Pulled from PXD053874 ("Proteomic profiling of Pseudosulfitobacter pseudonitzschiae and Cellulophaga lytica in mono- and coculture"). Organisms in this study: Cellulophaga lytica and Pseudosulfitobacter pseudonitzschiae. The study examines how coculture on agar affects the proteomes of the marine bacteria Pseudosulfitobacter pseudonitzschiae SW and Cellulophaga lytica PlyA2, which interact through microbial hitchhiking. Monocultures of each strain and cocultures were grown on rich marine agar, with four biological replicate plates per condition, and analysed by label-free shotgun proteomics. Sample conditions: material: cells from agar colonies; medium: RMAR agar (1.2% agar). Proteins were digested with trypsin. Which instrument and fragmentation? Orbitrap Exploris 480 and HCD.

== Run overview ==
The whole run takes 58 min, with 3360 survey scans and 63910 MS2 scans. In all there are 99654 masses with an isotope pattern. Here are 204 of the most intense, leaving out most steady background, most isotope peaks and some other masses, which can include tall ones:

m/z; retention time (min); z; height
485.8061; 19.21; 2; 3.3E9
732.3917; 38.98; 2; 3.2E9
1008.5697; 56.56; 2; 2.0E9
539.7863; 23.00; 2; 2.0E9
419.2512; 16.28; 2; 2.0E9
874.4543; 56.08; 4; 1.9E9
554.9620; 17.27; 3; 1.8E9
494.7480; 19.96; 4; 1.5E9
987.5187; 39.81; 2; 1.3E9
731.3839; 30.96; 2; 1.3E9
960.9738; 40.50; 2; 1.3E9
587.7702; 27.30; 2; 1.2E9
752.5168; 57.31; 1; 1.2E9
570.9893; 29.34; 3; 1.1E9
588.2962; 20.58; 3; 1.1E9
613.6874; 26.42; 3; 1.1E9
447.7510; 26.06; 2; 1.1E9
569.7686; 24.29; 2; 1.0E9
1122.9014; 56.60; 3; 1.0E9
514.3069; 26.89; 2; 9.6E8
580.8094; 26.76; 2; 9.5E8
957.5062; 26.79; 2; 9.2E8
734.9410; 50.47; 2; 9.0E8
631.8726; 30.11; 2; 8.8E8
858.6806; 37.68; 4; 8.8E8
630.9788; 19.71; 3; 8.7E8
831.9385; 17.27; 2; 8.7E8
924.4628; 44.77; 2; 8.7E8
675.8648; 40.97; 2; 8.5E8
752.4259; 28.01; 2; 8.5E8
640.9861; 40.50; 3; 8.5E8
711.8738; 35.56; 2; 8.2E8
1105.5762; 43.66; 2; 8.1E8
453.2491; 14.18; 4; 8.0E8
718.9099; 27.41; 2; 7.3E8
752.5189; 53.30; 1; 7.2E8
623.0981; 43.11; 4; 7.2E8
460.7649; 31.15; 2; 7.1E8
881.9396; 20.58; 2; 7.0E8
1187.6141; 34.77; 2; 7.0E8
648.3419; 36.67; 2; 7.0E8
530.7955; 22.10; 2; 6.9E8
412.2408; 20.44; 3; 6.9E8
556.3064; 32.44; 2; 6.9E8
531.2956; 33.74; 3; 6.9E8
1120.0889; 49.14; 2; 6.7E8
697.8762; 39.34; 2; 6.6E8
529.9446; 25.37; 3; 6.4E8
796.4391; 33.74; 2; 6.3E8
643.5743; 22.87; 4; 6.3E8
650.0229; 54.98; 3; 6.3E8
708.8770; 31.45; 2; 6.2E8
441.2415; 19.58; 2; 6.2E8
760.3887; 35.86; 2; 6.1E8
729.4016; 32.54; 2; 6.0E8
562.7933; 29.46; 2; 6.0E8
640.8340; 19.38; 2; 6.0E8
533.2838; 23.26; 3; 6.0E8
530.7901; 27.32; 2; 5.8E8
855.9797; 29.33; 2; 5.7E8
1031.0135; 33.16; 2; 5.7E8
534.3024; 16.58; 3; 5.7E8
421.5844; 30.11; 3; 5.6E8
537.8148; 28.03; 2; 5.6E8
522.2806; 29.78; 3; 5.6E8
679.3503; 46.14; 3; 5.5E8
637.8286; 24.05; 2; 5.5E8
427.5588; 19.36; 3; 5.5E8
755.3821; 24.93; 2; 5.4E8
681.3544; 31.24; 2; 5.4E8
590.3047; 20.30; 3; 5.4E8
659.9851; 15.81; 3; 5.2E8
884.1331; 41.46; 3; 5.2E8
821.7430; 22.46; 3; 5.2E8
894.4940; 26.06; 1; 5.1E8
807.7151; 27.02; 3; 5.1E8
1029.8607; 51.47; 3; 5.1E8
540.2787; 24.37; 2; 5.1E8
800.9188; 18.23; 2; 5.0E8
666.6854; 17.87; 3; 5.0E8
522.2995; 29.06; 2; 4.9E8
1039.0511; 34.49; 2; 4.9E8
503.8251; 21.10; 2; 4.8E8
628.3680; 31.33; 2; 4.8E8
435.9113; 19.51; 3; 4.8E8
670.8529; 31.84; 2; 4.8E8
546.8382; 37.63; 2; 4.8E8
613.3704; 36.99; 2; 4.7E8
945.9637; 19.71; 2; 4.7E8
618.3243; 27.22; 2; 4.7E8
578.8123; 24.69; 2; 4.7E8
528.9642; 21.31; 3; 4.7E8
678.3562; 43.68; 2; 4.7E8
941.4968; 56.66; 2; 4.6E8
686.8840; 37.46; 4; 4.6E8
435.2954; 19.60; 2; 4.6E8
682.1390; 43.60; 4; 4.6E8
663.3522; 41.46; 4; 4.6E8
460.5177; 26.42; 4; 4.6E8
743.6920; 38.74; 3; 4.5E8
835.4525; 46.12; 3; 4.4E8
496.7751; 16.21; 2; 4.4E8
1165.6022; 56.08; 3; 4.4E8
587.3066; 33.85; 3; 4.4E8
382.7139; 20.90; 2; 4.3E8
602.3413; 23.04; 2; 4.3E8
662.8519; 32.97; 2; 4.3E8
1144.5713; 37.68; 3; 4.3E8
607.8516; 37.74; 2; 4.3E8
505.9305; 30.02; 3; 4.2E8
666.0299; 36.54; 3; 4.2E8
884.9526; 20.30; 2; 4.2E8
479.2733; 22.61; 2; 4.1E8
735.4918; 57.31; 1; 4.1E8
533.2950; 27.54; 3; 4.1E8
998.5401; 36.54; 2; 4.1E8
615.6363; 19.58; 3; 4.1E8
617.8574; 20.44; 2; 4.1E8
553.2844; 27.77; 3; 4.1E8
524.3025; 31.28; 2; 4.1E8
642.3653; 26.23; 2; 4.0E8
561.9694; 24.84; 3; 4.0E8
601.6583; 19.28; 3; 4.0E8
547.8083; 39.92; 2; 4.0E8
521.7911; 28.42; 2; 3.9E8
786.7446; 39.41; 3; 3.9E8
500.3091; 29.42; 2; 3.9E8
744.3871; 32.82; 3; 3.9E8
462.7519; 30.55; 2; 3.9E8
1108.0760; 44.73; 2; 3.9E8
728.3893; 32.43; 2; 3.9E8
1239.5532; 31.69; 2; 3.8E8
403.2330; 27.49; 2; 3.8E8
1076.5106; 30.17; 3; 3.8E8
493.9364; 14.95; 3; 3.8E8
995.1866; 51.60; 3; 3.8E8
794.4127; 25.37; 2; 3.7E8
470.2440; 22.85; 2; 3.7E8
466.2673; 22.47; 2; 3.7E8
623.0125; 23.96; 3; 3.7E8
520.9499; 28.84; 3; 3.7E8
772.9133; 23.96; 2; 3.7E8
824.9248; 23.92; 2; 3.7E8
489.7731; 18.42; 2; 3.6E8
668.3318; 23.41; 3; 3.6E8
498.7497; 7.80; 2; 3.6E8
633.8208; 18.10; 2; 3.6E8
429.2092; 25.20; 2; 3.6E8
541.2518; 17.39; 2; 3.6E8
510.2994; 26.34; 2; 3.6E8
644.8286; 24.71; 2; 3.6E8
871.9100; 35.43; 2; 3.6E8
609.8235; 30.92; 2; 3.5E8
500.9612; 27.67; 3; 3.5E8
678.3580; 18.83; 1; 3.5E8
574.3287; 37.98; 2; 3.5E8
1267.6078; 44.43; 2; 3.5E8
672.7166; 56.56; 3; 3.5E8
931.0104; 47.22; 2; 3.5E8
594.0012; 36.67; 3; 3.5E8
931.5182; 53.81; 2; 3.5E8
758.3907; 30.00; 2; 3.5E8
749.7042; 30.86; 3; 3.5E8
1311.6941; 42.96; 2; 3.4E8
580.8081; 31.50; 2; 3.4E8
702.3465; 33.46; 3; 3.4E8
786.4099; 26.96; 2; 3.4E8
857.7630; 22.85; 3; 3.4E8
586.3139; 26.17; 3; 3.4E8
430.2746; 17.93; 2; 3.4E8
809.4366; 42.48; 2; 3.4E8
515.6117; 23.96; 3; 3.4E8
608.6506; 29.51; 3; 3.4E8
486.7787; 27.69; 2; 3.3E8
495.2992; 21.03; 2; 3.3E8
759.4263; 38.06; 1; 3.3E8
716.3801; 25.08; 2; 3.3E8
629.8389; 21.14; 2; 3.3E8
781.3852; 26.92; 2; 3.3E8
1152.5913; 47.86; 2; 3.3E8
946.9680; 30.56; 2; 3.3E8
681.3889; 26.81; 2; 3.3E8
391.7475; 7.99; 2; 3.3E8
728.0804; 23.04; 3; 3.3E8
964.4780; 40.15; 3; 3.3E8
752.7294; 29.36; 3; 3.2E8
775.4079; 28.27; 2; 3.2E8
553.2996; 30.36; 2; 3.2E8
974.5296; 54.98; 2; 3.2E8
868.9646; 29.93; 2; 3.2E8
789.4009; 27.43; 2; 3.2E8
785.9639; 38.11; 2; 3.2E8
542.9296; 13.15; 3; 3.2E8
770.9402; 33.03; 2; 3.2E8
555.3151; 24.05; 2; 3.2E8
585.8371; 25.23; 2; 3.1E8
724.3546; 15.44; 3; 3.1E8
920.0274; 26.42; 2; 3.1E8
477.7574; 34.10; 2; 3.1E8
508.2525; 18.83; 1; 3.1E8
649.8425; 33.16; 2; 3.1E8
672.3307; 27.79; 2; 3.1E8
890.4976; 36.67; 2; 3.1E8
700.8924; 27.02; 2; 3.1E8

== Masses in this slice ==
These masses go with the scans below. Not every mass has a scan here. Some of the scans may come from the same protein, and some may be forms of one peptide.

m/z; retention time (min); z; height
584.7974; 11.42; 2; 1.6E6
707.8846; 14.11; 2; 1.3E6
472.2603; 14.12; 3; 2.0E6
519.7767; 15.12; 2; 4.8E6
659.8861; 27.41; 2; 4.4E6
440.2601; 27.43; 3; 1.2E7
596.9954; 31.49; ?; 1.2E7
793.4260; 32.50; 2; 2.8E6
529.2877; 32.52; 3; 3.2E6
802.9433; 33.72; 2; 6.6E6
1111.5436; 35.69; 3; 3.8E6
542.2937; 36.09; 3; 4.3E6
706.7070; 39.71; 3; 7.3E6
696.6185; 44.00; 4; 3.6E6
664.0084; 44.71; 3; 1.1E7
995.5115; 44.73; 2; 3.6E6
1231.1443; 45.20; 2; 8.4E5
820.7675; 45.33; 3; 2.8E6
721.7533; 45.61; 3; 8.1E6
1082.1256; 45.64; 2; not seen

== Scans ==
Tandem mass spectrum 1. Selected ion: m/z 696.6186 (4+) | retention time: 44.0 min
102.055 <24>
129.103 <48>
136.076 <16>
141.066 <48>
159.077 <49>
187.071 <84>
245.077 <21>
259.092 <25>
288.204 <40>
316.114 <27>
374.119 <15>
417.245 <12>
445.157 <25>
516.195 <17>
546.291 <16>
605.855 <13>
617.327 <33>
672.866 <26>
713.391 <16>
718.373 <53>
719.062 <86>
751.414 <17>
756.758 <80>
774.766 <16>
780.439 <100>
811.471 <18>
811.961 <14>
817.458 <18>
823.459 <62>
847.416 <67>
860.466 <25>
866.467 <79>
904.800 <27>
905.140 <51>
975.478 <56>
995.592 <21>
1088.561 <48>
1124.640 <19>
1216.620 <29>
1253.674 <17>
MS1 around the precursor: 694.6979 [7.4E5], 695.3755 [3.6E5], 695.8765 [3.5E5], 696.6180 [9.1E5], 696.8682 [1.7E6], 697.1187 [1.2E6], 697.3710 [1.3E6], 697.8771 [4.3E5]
Suggested sequence: ADEEAIAERLDLIKQLQETAEEIR - 0.99
Peak annotations: 780.44 y(20) 3+ | 719.06 y(18) 3+ | 187.07 b(2) | 756.76 y(19) 3+ | 866.47 y(22) 3+ | 847.42 y(7) | 823.46 y(21) 3+ | 975.48 y(8) | 718.37 y(6) | 905.14 y(23) 3+ 13C | 159.08 a(2) | 1088.56 y(9) | 288.20 y(2) | 617.33 y(5) | 1216.62 y(10) | 316.11 b(3) | 904.80 y(23) 3+ | 672.87 y(11) 2+ | 445.16 b(4) | 259.09 internal-EE | 102.06 immonium E | 245.08 internal-DE | 516.20 b(5) | 546.29 y(4) | 374.12 internal-DEE | 417.25 y(3)

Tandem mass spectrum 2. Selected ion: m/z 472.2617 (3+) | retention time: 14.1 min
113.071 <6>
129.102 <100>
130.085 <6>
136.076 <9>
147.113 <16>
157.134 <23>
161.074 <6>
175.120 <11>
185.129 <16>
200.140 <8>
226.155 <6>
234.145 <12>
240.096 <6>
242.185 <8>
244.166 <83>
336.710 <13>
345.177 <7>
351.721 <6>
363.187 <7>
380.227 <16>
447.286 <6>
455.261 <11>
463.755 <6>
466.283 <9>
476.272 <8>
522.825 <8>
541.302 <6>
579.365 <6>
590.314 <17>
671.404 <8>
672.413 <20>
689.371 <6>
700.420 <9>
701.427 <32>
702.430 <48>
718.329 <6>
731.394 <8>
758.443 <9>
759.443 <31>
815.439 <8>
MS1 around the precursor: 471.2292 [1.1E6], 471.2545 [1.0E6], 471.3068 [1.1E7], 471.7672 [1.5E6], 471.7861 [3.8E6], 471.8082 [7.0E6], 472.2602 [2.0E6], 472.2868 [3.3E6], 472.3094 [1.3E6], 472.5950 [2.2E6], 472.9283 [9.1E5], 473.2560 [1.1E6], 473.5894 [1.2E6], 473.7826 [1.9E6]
Suggested sequence: ANKINANVNIESK - 0.90
Peak annotations: 129.10 y(1)-H2O | 590.31 y(5) | 147.11 y(1) | 234.15 y(2) | 476.27 y(4) | 363.19 y(3) | 345.18 y(3)-H2O | 130.09 y(1)-NH3

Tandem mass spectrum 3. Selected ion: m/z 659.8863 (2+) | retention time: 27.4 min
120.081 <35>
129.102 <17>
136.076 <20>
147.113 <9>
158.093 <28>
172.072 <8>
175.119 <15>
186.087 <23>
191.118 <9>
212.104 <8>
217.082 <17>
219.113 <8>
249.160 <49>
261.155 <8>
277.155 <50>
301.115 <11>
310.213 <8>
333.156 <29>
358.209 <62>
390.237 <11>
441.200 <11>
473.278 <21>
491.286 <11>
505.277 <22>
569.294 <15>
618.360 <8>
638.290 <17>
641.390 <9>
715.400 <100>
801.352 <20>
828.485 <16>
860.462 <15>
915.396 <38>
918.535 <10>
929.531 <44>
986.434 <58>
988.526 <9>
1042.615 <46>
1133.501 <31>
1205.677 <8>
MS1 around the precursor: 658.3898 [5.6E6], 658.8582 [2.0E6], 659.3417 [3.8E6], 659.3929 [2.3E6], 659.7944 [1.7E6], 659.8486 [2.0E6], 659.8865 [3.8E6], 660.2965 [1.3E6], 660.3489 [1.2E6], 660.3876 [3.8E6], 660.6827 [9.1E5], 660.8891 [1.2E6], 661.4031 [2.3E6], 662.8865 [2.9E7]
Suggested sequence: IYITIPVEDKK - 0.99
Peak annotations: 715.40 y(6) | 277.16 b(2) | 249.16 a(2) | 1042.62 y(9) | 929.53 b(8) | 473.28 b(4)-H2O | 136.08 immonium Y | 129.10 y(1)-H2O | 828.49 y(7) | 569.29 internal-PVEDK | 390.24 b(3) | 441.20 internal-PVED | 491.29 b(4) | 147.11 y(1) | 1205.68 y(10) | 310.21 internal-IPV

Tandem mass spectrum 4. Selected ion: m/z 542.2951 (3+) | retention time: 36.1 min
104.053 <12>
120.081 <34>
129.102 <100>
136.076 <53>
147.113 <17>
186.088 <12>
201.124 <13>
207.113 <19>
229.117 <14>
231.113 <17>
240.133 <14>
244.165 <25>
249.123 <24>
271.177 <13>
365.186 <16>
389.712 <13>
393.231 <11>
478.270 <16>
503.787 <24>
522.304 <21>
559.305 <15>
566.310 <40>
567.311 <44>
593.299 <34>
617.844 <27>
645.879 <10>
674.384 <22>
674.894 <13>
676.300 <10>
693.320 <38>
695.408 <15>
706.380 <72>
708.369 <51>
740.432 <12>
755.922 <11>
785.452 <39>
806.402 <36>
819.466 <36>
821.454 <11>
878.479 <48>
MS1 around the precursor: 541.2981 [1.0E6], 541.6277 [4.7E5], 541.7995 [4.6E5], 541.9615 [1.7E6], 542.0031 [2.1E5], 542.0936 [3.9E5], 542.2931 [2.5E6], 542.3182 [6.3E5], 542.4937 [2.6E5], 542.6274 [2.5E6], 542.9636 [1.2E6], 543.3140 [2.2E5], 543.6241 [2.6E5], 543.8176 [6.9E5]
Suggested sequence: YSKAENILLDLSMK - 0.99
Peak annotations: 129.10 y(1)-H2O | 706.38 y(6) | 136.08 immonium Y | 693.32 b(6) | 806.40 b(7) | 819.47 y(7) | 593.30 y(5) | 147.11 y(1) | 365.19 y(3) | 478.27 y(4) | 104.05 immonium M | 676.30 b(6)-NH3

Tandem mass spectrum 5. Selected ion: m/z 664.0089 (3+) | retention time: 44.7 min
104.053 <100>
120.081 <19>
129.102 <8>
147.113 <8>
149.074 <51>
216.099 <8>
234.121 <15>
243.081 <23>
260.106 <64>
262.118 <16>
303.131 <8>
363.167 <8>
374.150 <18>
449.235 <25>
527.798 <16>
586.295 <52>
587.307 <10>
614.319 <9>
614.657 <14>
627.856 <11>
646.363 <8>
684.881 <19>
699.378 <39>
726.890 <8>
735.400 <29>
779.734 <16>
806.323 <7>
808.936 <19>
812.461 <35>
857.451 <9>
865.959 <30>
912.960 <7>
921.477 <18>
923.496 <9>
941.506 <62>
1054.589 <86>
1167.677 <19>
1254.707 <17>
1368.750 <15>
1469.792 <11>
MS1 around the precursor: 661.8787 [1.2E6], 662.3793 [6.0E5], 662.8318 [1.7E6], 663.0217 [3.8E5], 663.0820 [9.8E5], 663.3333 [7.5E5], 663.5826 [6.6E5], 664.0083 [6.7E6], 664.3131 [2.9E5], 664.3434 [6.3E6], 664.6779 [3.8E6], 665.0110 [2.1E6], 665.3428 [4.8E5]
Suggested sequence: MQNFTNSIIELLHNTSK - 0.99
Peak annotations: 104.05 immonium M | 1054.59 y(9) | 260.11 b(2) | 941.51 y(8) | 586.30 y(5) | 699.38 y(6) | 812.46 y(7) | 865.96 y(15) 2+ | 735.40 y(13) 2+ | 449.24 y(4) | 243.08 b(2)-NH3 | 120.08 immonium F | 1167.68 y(10) | 684.88 y(12) 2+ | 808.94 y(14) 2+ | 921.48 y(16)-NH3 2+ | 374.15 b(3) | 1254.71 y(11) | 262.12 internal-NF | 527.80 y(9) 2+ | 1368.75 y(12) | 627.86 y(11) 2+ | 1469.79 y(13) | 857.45 y(15)-NH3 2+ | 923.50 y(8)-H2O | 363.17 internal-NFT | 147.11 y(1) | 726.89 y(13)-NH3 2+ | 216.10 internal-TN | 129.10 y(1)-H2O | 303.13 internal-TNS

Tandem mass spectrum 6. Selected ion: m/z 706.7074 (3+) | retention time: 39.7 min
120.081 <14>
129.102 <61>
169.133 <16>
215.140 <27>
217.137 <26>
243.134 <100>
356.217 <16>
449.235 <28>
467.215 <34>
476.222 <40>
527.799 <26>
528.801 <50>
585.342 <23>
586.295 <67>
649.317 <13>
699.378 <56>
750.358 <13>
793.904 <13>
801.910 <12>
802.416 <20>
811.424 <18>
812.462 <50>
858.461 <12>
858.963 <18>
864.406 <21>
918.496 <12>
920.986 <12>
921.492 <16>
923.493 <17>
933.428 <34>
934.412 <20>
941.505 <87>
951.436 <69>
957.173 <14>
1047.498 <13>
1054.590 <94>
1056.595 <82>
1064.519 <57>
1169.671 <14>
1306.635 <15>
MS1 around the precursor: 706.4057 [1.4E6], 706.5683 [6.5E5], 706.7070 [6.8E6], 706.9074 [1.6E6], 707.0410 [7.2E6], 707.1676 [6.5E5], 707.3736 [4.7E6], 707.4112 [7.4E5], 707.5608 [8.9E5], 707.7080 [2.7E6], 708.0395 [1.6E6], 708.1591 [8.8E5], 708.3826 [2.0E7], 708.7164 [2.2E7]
Relative to scan 5, this peptide measures about 128.10 Da heavier. Shared peaks include that scan's y(4), y(5), y(6), y(7), y(8), y(9) and y(9) 2+.
Suggested sequence: KMQNFTNSIIELLHNTSK - 0.99
Peak annotations: 243.13 internal-IE | 1054.59 y(9) | 941.51 y(8) | 951.44 b(8) | 586.30 y(5) | 129.10 y(1)-H2O | 1064.52 b(9) | 699.38 y(6) | 812.46 y(7) | 476.22 b(8) 2+ | 933.43 b(8)-H2O | 467.22 b(8)-H2O 2+ | 449.24 y(4) | 215.14 internal-IE-CO | 527.80 y(9) 2+ | 864.41 b(7) | 934.41 b(8)-NH3 | 923.49 y(8)-H2O | 921.49 y(16)-H2O 2+ 13C | 356.22 internal-IIE | 1306.64 b(11) | 120.08 immonium F | 750.36 b(6) | 649.32 b(5) | 1047.50 b(9)-NH3 | 920.99 y(16)-H2O 2+

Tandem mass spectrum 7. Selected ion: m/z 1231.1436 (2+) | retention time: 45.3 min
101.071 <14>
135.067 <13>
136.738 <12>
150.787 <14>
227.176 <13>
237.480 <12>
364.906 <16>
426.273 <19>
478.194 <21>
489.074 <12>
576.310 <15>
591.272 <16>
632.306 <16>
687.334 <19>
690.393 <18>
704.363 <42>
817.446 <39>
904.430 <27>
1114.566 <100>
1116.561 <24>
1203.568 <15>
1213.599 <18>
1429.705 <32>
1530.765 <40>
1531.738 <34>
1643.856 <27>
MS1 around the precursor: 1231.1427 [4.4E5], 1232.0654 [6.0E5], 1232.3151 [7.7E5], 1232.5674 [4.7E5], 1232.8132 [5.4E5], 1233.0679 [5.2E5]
Suggested sequence: LLQAYDILTSIDPINASNYAHK as its M+1 isotope - 0.90
Peak annotations: 1114.57 y(10) | 704.36 b(6) | 1530.77 y(14) | 817.45 b(7) | 1429.71 y(13) | 904.43 y(8) | 1643.86 y(15) | 478.19 internal-QAYD | 426.27 b(4) | 687.33 b(6)-NH3 | 101.07 immonium Q | 227.18 b(2)

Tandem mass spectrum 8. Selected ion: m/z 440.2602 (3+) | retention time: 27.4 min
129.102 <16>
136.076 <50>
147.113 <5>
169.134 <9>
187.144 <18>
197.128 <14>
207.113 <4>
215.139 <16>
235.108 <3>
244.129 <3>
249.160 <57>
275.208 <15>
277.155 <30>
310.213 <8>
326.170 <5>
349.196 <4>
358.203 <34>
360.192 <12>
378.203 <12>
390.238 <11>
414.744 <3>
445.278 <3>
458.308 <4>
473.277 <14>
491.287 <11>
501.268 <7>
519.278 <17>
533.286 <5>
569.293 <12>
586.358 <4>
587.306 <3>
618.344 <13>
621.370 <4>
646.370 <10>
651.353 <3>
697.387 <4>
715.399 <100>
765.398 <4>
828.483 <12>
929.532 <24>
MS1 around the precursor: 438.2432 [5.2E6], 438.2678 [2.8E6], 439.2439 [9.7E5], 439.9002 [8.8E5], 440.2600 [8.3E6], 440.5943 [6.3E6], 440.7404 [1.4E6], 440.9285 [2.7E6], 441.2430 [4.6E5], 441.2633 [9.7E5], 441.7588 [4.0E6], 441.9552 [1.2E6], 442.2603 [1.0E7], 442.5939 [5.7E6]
The same neutral mass as scan 3, at another charge and at about the same time. Recurring here: scan 3's b(2), b(3), b(4), b(8), y(1), y(6) and y(7).
Suggested sequence: IYITIPVEDKK - 0.99
Peak annotations: 715.40 y(6) | 249.16 a(2) | 136.08 immonium Y | 358.20 y(6) 2+ | 277.16 b(2) | 929.53 b(8) | 187.14 internal-IT-CO | 519.28 y(4) | 215.14 internal-IT | 129.10 y(1)-H2O | 275.21 y(2) | 473.28 b(4)-H2O | 197.13 internal-PV | 618.34 y(5) | 569.29 internal-PVEDK | 828.48 y(7) | 378.20 internal-YIT | 360.19 internal-YIT-H2O | 491.29 b(4) | 390.24 b(3) | 169.13 internal-PV-CO | 310.21 internal-IPV | 501.27 y(4)-H2O | 147.11 y(1) | 326.17 internal-PVE | 586.36 b(5)-H2O | 697.39 y(6)-H2O | 349.20 y(6)-H2O 2+ | 244.13 internal-DK | 414.74 y(7) 2+

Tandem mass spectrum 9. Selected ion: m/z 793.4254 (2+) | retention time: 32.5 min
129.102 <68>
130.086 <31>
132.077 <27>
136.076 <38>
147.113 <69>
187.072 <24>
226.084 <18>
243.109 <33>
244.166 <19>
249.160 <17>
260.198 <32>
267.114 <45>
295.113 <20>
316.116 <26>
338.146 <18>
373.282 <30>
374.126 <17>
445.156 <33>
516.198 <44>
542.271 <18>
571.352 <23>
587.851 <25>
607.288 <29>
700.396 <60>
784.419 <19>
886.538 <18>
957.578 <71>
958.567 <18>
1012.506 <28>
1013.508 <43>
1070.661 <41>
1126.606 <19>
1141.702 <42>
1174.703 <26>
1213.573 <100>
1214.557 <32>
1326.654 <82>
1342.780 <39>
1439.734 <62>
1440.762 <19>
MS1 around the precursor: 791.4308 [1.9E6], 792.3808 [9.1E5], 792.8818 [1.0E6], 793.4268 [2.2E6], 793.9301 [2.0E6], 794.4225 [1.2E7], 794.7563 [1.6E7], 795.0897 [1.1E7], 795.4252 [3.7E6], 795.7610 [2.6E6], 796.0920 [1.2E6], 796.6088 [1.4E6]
Compared with scan 1, the neutral mass is about 1197.61 Da lighter. Recurring here: scan 1's b(2), b(3), b(4) and b(5).
Suggested sequence: ADEEAIAERLDLIK - 0.99
Peak annotations: 1213.57 b(11) | 1326.65 b(12) | 957.58 y(8) | 147.11 y(1) | 129.10 y(1)-H2O | 1439.73 b(13) | 700.40 y(12) 2+ | 516.20 b(5) | 1141.70 y(10) | 1070.66 y(9) | 445.16 b(4) | 260.20 y(2) | 130.09 y(1)-NH3 | 373.28 y(3) | 607.29 b(11) 2+ | 316.12 b(3) | 187.07 b(2) | 571.35 y(10) 2+ | 784.42 p-H2O 2+ | 886.54 y(7)

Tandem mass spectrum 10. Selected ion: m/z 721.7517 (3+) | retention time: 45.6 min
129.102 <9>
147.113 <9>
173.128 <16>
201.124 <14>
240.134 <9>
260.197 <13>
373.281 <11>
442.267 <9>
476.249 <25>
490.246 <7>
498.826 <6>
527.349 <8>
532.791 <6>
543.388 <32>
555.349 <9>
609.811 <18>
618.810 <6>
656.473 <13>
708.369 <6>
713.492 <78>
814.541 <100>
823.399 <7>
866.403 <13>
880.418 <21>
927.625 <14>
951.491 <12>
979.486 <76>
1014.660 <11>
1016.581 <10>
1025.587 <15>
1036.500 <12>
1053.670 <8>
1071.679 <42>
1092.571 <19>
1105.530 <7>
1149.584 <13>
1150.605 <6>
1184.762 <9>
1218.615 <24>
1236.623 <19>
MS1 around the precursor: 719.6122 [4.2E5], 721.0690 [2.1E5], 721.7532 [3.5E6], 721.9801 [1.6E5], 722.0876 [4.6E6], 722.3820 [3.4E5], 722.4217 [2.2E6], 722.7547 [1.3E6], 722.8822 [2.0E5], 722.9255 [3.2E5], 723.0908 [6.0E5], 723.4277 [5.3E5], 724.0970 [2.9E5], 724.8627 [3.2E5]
Suggested sequence: ISQELHDGVLGSLTGIGLILK - 0.99
Peak annotations: 814.54 y(8) | 713.49 y(7) | 979.49 b(9) | 1071.68 y(11) | 543.39 y(5) | 1218.62 b(12)-H2O | 880.42 b(8) | 1092.57 b(10) | 1236.62 b(12) | 609.81 b(12)-H2O 2+ | 173.13 a(2) | 1025.59 y(20) 2+ | 927.63 y(9) | 201.12 b(2) | 656.47 y(6) | 1149.58 b(11) | 260.20 y(2) | 951.49 a(9) | 373.28 y(3) | 1014.66 y(10) | 1016.58 y(20)-H2O 2+ | 147.11 y(1) | 129.10 y(1)-H2O | 1184.76 y(12) | 1053.67 y(11)-H2O | 490.25 b(9) 2+ | 823.40 b(7) | 708.37 b(6) | 618.81 b(12) 2+ | 498.83 y(10)-H2O 2+

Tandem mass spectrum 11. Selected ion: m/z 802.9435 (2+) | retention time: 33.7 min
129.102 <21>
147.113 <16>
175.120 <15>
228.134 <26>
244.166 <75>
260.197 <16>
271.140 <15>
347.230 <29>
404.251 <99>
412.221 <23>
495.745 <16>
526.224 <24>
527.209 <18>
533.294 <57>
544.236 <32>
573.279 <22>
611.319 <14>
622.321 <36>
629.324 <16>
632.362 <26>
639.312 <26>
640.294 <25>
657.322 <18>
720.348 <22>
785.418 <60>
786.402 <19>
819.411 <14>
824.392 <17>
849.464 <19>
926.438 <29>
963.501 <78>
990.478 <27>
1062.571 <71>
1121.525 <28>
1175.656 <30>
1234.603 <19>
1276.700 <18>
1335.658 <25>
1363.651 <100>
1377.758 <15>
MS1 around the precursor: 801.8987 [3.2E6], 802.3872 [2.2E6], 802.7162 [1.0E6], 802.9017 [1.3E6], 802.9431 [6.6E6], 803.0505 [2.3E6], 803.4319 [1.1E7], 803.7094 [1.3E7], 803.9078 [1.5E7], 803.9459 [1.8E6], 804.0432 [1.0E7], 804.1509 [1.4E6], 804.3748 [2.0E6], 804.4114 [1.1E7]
Suggested sequence: INTTLVNNIANVYR - 0.99
Peak annotations: 963.50 y(8) | 1062.57 y(9) | 1175.66 y(10) | 228.13 b(2) | 412.22 b(4)-H2O | 849.46 y(7) | 1276.70 y(11) | 1377.76 y(12) | 175.12 y(1)
Probable co-eluting peptide: RNEIFQMAMLEPK (2+), giving 147.11 y(1) | 244.17 y(2) | 819.41 y(7) | 990.48 b(8) | 1121.53 b(9) | 1234.60 b(10) | 1363.65 b(11)

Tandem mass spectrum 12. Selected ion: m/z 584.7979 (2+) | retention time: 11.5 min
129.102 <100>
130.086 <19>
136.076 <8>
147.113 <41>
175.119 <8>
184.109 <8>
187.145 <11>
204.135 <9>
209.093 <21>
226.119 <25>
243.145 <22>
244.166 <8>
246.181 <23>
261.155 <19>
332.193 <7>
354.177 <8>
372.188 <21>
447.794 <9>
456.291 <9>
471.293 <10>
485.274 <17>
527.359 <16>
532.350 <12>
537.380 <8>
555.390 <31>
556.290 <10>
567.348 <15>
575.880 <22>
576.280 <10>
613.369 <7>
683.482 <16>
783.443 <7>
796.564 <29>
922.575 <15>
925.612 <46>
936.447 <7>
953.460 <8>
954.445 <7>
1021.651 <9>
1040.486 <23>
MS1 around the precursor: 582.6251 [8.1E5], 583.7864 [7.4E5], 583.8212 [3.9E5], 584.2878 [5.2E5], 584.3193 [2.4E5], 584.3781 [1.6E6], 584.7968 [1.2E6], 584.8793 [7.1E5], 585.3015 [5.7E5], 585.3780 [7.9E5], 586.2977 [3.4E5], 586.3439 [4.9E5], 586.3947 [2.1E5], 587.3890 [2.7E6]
Suggested sequence: KSEEYSLANK - 0.99
Peak annotations: 129.10 y(1)-H2O | 147.11 y(1) | 1040.49 y(9) | 261.16 y(2) | 130.09 y(1)-NH3 | 576.28 p-NH3 2+ | 136.08 immonium Y | 953.46 y(8) | 332.19 y(3)
Probable co-eluting peptide: NKELKPVIVK (2+), giving 243.15 b(2) | 246.18 y(2) | 372.19 b(3) | 485.27 b(4) | 555.39 y(5) | 613.37 b(5) | 683.48 y(6) | 796.56 y(7) | 922.58 b(8) | 925.61 y(8)

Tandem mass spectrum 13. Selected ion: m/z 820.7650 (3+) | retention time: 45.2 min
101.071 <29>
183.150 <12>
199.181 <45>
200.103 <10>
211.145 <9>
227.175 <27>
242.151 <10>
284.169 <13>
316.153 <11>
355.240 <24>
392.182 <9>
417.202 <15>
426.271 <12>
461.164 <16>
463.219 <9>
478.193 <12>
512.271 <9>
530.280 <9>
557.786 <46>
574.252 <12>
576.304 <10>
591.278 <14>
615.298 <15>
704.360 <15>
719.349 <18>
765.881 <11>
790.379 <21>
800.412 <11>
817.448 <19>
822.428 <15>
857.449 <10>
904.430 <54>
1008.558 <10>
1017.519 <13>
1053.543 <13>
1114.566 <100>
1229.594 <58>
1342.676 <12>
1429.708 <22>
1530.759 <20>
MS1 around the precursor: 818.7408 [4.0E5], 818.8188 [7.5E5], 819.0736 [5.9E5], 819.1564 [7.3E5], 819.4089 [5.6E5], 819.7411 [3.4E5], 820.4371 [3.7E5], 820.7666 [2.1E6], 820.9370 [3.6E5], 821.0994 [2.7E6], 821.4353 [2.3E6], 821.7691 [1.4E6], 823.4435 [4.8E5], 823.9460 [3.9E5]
Suggested sequence: LLQAYDILTSIDPINASNYAHK - 0.99
Peak annotations: 1114.57 y(10) | 1229.59 y(11) | 904.43 y(8) | 557.79 y(10) 2+ | 199.18 a(2) | 101.07 immonium Q | 227.18 b(2) | 355.24 b(3) | 1429.71 y(13) | 790.38 y(7) | 1530.76 y(14) | 817.45 b(7) | 719.35 y(6) | 615.30 y(11) 2+ | 822.43 y(15) 2+ | 704.36 b(6) | 284.17 y(2) | 1053.54 y(19) 2+ | 1017.52 y(9) | 183.15 internal-PI-CO | 426.27 b(4) | 478.19 internal-QAYD | 1342.68 y(12) | 765.88 y(14) 2+ | 316.15 internal-SID | 800.41 b(7)-NH3 | 200.10 internal-QA | 242.15 internal-LQ | 463.22 internal-AYDI | 392.18 internal-YDI | 211.15 internal-PI

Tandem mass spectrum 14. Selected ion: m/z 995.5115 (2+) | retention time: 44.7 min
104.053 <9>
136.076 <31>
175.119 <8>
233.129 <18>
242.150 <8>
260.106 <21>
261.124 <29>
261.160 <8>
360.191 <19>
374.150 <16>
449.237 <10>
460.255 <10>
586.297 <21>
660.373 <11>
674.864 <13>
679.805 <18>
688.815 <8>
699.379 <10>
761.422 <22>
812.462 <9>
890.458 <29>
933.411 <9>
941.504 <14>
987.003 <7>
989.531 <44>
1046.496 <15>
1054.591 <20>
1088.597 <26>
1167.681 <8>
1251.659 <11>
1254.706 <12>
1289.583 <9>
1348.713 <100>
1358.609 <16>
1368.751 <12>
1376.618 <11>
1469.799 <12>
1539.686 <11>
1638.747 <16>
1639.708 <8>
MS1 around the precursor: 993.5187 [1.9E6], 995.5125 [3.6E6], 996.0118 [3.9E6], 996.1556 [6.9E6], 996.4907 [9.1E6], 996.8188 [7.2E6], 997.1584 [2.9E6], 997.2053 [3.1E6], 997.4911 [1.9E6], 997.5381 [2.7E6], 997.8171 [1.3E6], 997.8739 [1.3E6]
Same neutral mass as scan 5, at another charge and at about the same time. Shared peaks include scan 5's y(6), y(7), y(8), y(9), y(10), y(11), y(12) and y(13).
Suggested sequence: MQNFTNSIIELLHNTSK - 0.99
Peak annotations: 260.11 b(2) | 586.30 y(5) | 1054.59 y(9) | 374.15 b(3) | 941.50 y(8) | 1368.75 y(12) | 1254.71 y(11) | 1469.80 y(13) | 699.38 y(6) | 449.24 y(4) | 104.05 immonium M | 812.46 y(7) | 1167.68 y(10) | 987.00 p-NH3 2+
Probable co-eluting peptide: LQYFDHEINESYVPYVVETSIGLDR (3+), giving 175.12 y(1) | 242.15 b(2) | 460.26 y(4) | 660.37 y(6) | 761.42 y(7) | 890.46 y(8) | 933.41 b(7) | 989.53 y(9) | 1046.50 b(8) | 1088.60 y(10) | 1251.66 y(11) | 1289.58 b(10) | 1348.71 y(12) | 1376.62 b(11) | 1539.69 b(12) | 1638.75 b(13)

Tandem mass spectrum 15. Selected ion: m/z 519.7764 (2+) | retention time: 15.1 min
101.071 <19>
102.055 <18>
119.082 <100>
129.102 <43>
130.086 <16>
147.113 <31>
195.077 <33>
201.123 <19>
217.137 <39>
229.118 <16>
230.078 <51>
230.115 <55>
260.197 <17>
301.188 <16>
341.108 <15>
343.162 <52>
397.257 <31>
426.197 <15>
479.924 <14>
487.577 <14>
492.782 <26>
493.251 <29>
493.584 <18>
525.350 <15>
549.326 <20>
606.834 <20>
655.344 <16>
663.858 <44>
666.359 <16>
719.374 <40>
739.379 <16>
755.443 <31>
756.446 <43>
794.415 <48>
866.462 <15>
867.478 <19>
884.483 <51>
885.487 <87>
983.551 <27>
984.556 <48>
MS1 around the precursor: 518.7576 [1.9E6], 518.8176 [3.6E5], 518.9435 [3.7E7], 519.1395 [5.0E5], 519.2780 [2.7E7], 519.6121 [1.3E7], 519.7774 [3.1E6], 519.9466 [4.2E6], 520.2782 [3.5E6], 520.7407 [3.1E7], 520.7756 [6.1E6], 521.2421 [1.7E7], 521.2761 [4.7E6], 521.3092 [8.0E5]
Suggested sequence: MIQDKFTR - 0.90
Peak annotations: 794.42 y(6) | 217.14 a(2) | 101.07 immonium Q | 666.36 y(5)
Probable co-eluting peptide: TQNDLVETEKHLK (3+), giving 147.11 y(1) | 230.12 b(2) | 260.20 y(2) | 397.26 y(3) | 525.35 y(4) | 755.44 y(6) | 884.48 y(7) | 983.55 y(8)

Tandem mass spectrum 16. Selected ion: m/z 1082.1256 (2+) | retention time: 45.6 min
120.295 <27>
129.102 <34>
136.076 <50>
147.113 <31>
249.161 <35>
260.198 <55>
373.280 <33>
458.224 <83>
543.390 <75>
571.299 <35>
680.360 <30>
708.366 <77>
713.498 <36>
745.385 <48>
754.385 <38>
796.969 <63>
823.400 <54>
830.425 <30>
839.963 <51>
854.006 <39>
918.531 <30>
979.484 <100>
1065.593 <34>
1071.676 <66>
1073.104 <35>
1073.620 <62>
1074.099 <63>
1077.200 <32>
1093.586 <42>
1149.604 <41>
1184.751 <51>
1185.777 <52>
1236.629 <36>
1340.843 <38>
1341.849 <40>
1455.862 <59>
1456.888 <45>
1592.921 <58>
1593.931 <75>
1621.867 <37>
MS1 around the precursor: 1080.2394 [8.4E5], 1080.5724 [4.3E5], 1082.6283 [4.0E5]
Same neutral mass as scan 10, in a different charge state and at about the same time. The peaks in common include that scan's b(12), y(1), y(2), y(3), y(5), y(7), y(11) and y(12).
Suggested sequence: ISQELHDGVLGSLTGIGLILK - 0.99
Peak annotations: 979.48 b(9) | 458.22 b(4) | 708.37 b(6) | 543.39 y(5) | 1593.93 y(16) 13C | 1071.68 y(11) | 796.97 y(16) 2+ | 1073.62 p-NH3 2+ | 1455.86 y(15) | 1592.92 y(16) | 260.20 y(2) | 823.40 b(7) | 1184.75 y(12) | 745.39 b(15)-H2O 2+ | 1149.60 b(11) | 1341.85 y(14) 13C | 754.39 b(15) 2+ | 1340.84 y(14) | 1236.63 b(12) | 713.50 y(7) | 1073.10 p-H2O 2+ | 571.30 b(5) | 129.10 y(1)-H2O | 373.28 y(3) | 147.11 y(1) | 830.43 b(17)-H2O 2+

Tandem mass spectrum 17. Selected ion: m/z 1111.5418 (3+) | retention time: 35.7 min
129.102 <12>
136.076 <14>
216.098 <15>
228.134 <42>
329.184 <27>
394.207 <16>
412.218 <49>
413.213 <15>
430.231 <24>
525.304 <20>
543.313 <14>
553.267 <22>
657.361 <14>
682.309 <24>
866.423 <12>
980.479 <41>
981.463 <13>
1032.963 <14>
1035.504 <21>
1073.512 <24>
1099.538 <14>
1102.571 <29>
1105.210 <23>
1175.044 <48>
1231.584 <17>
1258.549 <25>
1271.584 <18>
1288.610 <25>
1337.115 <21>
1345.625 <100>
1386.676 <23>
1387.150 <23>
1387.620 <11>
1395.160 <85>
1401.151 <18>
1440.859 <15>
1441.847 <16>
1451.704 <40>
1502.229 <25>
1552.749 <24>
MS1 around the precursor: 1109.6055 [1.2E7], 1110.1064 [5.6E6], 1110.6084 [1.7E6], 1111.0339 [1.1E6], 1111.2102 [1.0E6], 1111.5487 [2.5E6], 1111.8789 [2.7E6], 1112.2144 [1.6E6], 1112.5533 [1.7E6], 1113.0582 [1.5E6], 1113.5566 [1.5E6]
Suggested sequence: INTTLVNNIANVYRDKEDYDNAIENYEK as its M+1 isotope - 0.99
Peak annotations: 1345.63 y(22) 2+ | 1395.16 y(23) 2+ | 412.22 b(4)-H2O | 1175.04 y(19) 2+ | 228.13 b(2) | 980.48 y(8) | 1451.70 y(24) 2+ | 329.18 b(3) | 1288.61 y(21) 2+ | 1502.23 y(25) 2+ | 1258.55 y(10) | 1552.75 y(26) 2+ | 430.23 b(4) | 1073.51 y(27) 3+ | 682.31 y(5) | 1105.21 p-H2O 3+ | 553.27 y(4) | 1337.12 y(22)-NH3 2+ | 1035.50 y(26) 3+ | 525.30 b(5)-H2O | 1231.58 y(20) 2+ | 216.10 internal-NT | 136.08 immonium Y | 543.31 b(5) | 1032.96 y(16) 2+ | 866.42 y(7) | 129.10 y(1)-H2O

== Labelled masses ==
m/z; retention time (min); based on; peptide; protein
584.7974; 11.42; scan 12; KSEEYSLANK; histidine kinase (F0R9Y1)
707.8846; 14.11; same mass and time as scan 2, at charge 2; ANKINANVNIESK; histidine kinase (F0R9Y1)
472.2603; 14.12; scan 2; ANKINANVNIESK; histidine kinase (F0R9Y1)
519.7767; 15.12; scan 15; MIQDKFTR; histidine kinase (F0R9Y1)
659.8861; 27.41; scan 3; IYITIPVEDKK; histidine kinase (F0R9Y1)
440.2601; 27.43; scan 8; IYITIPVEDKK; histidine kinase (F0R9Y1)
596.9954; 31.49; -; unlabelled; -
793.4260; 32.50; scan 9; ADEEAIAERLDLIK; histidine kinase (F0R9Y1)
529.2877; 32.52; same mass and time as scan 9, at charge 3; ADEEAIAERLDLIK; histidine kinase (F0R9Y1)
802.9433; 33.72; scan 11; INTTLVNNIANVYR; histidine kinase (F0R9Y1)
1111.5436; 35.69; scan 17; INTTLVNNIANVYRDKEDYDNAIENYEK as its M+1 isotope; histidine kinase (F0R9Y1)
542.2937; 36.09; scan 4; YSKAENILLDLSMK; histidine kinase (F0R9Y1)
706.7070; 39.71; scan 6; KMQNFTNSIIELLHNTSK; histidine kinase (F0R9Y1)
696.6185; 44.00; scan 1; ADEEAIAERLDLIKQLQETAEEIR; histidine kinase (F0R9Y1)
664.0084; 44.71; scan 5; MQNFTNSIIELLHNTSK; histidine kinase (F0R9Y1)
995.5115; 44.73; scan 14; MQNFTNSIIELLHNTSK; histidine kinase (F0R9Y1)
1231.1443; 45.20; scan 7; LLQAYDILTSIDPINASNYAHK as its M+1 isotope; histidine kinase (F0R9Y1)
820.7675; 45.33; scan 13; LLQAYDILTSIDPINASNYAHK; histidine kinase (F0R9Y1)
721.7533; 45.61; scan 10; ISQELHDGVLGSLTGIGLILK; histidine kinase (F0R9Y1)
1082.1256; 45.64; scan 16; ISQELHDGVLGSLTGIGLILK; histidine kinase (F0R9Y1)

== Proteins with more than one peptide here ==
- Scans 1, 2, 3, 4, 5, 6, 7, 8, 9, 10, 11, 12, 13, 14, 15, 16 and 17: 13 peptides of histidine kinase (Celly_2659, F0R9Y1). These scans cover residues 212-239, 320-329, 334-355, 369-376, 460-480, 486-509, 522-539, 580-593, 626-638 and 645-655 of its 659 residues.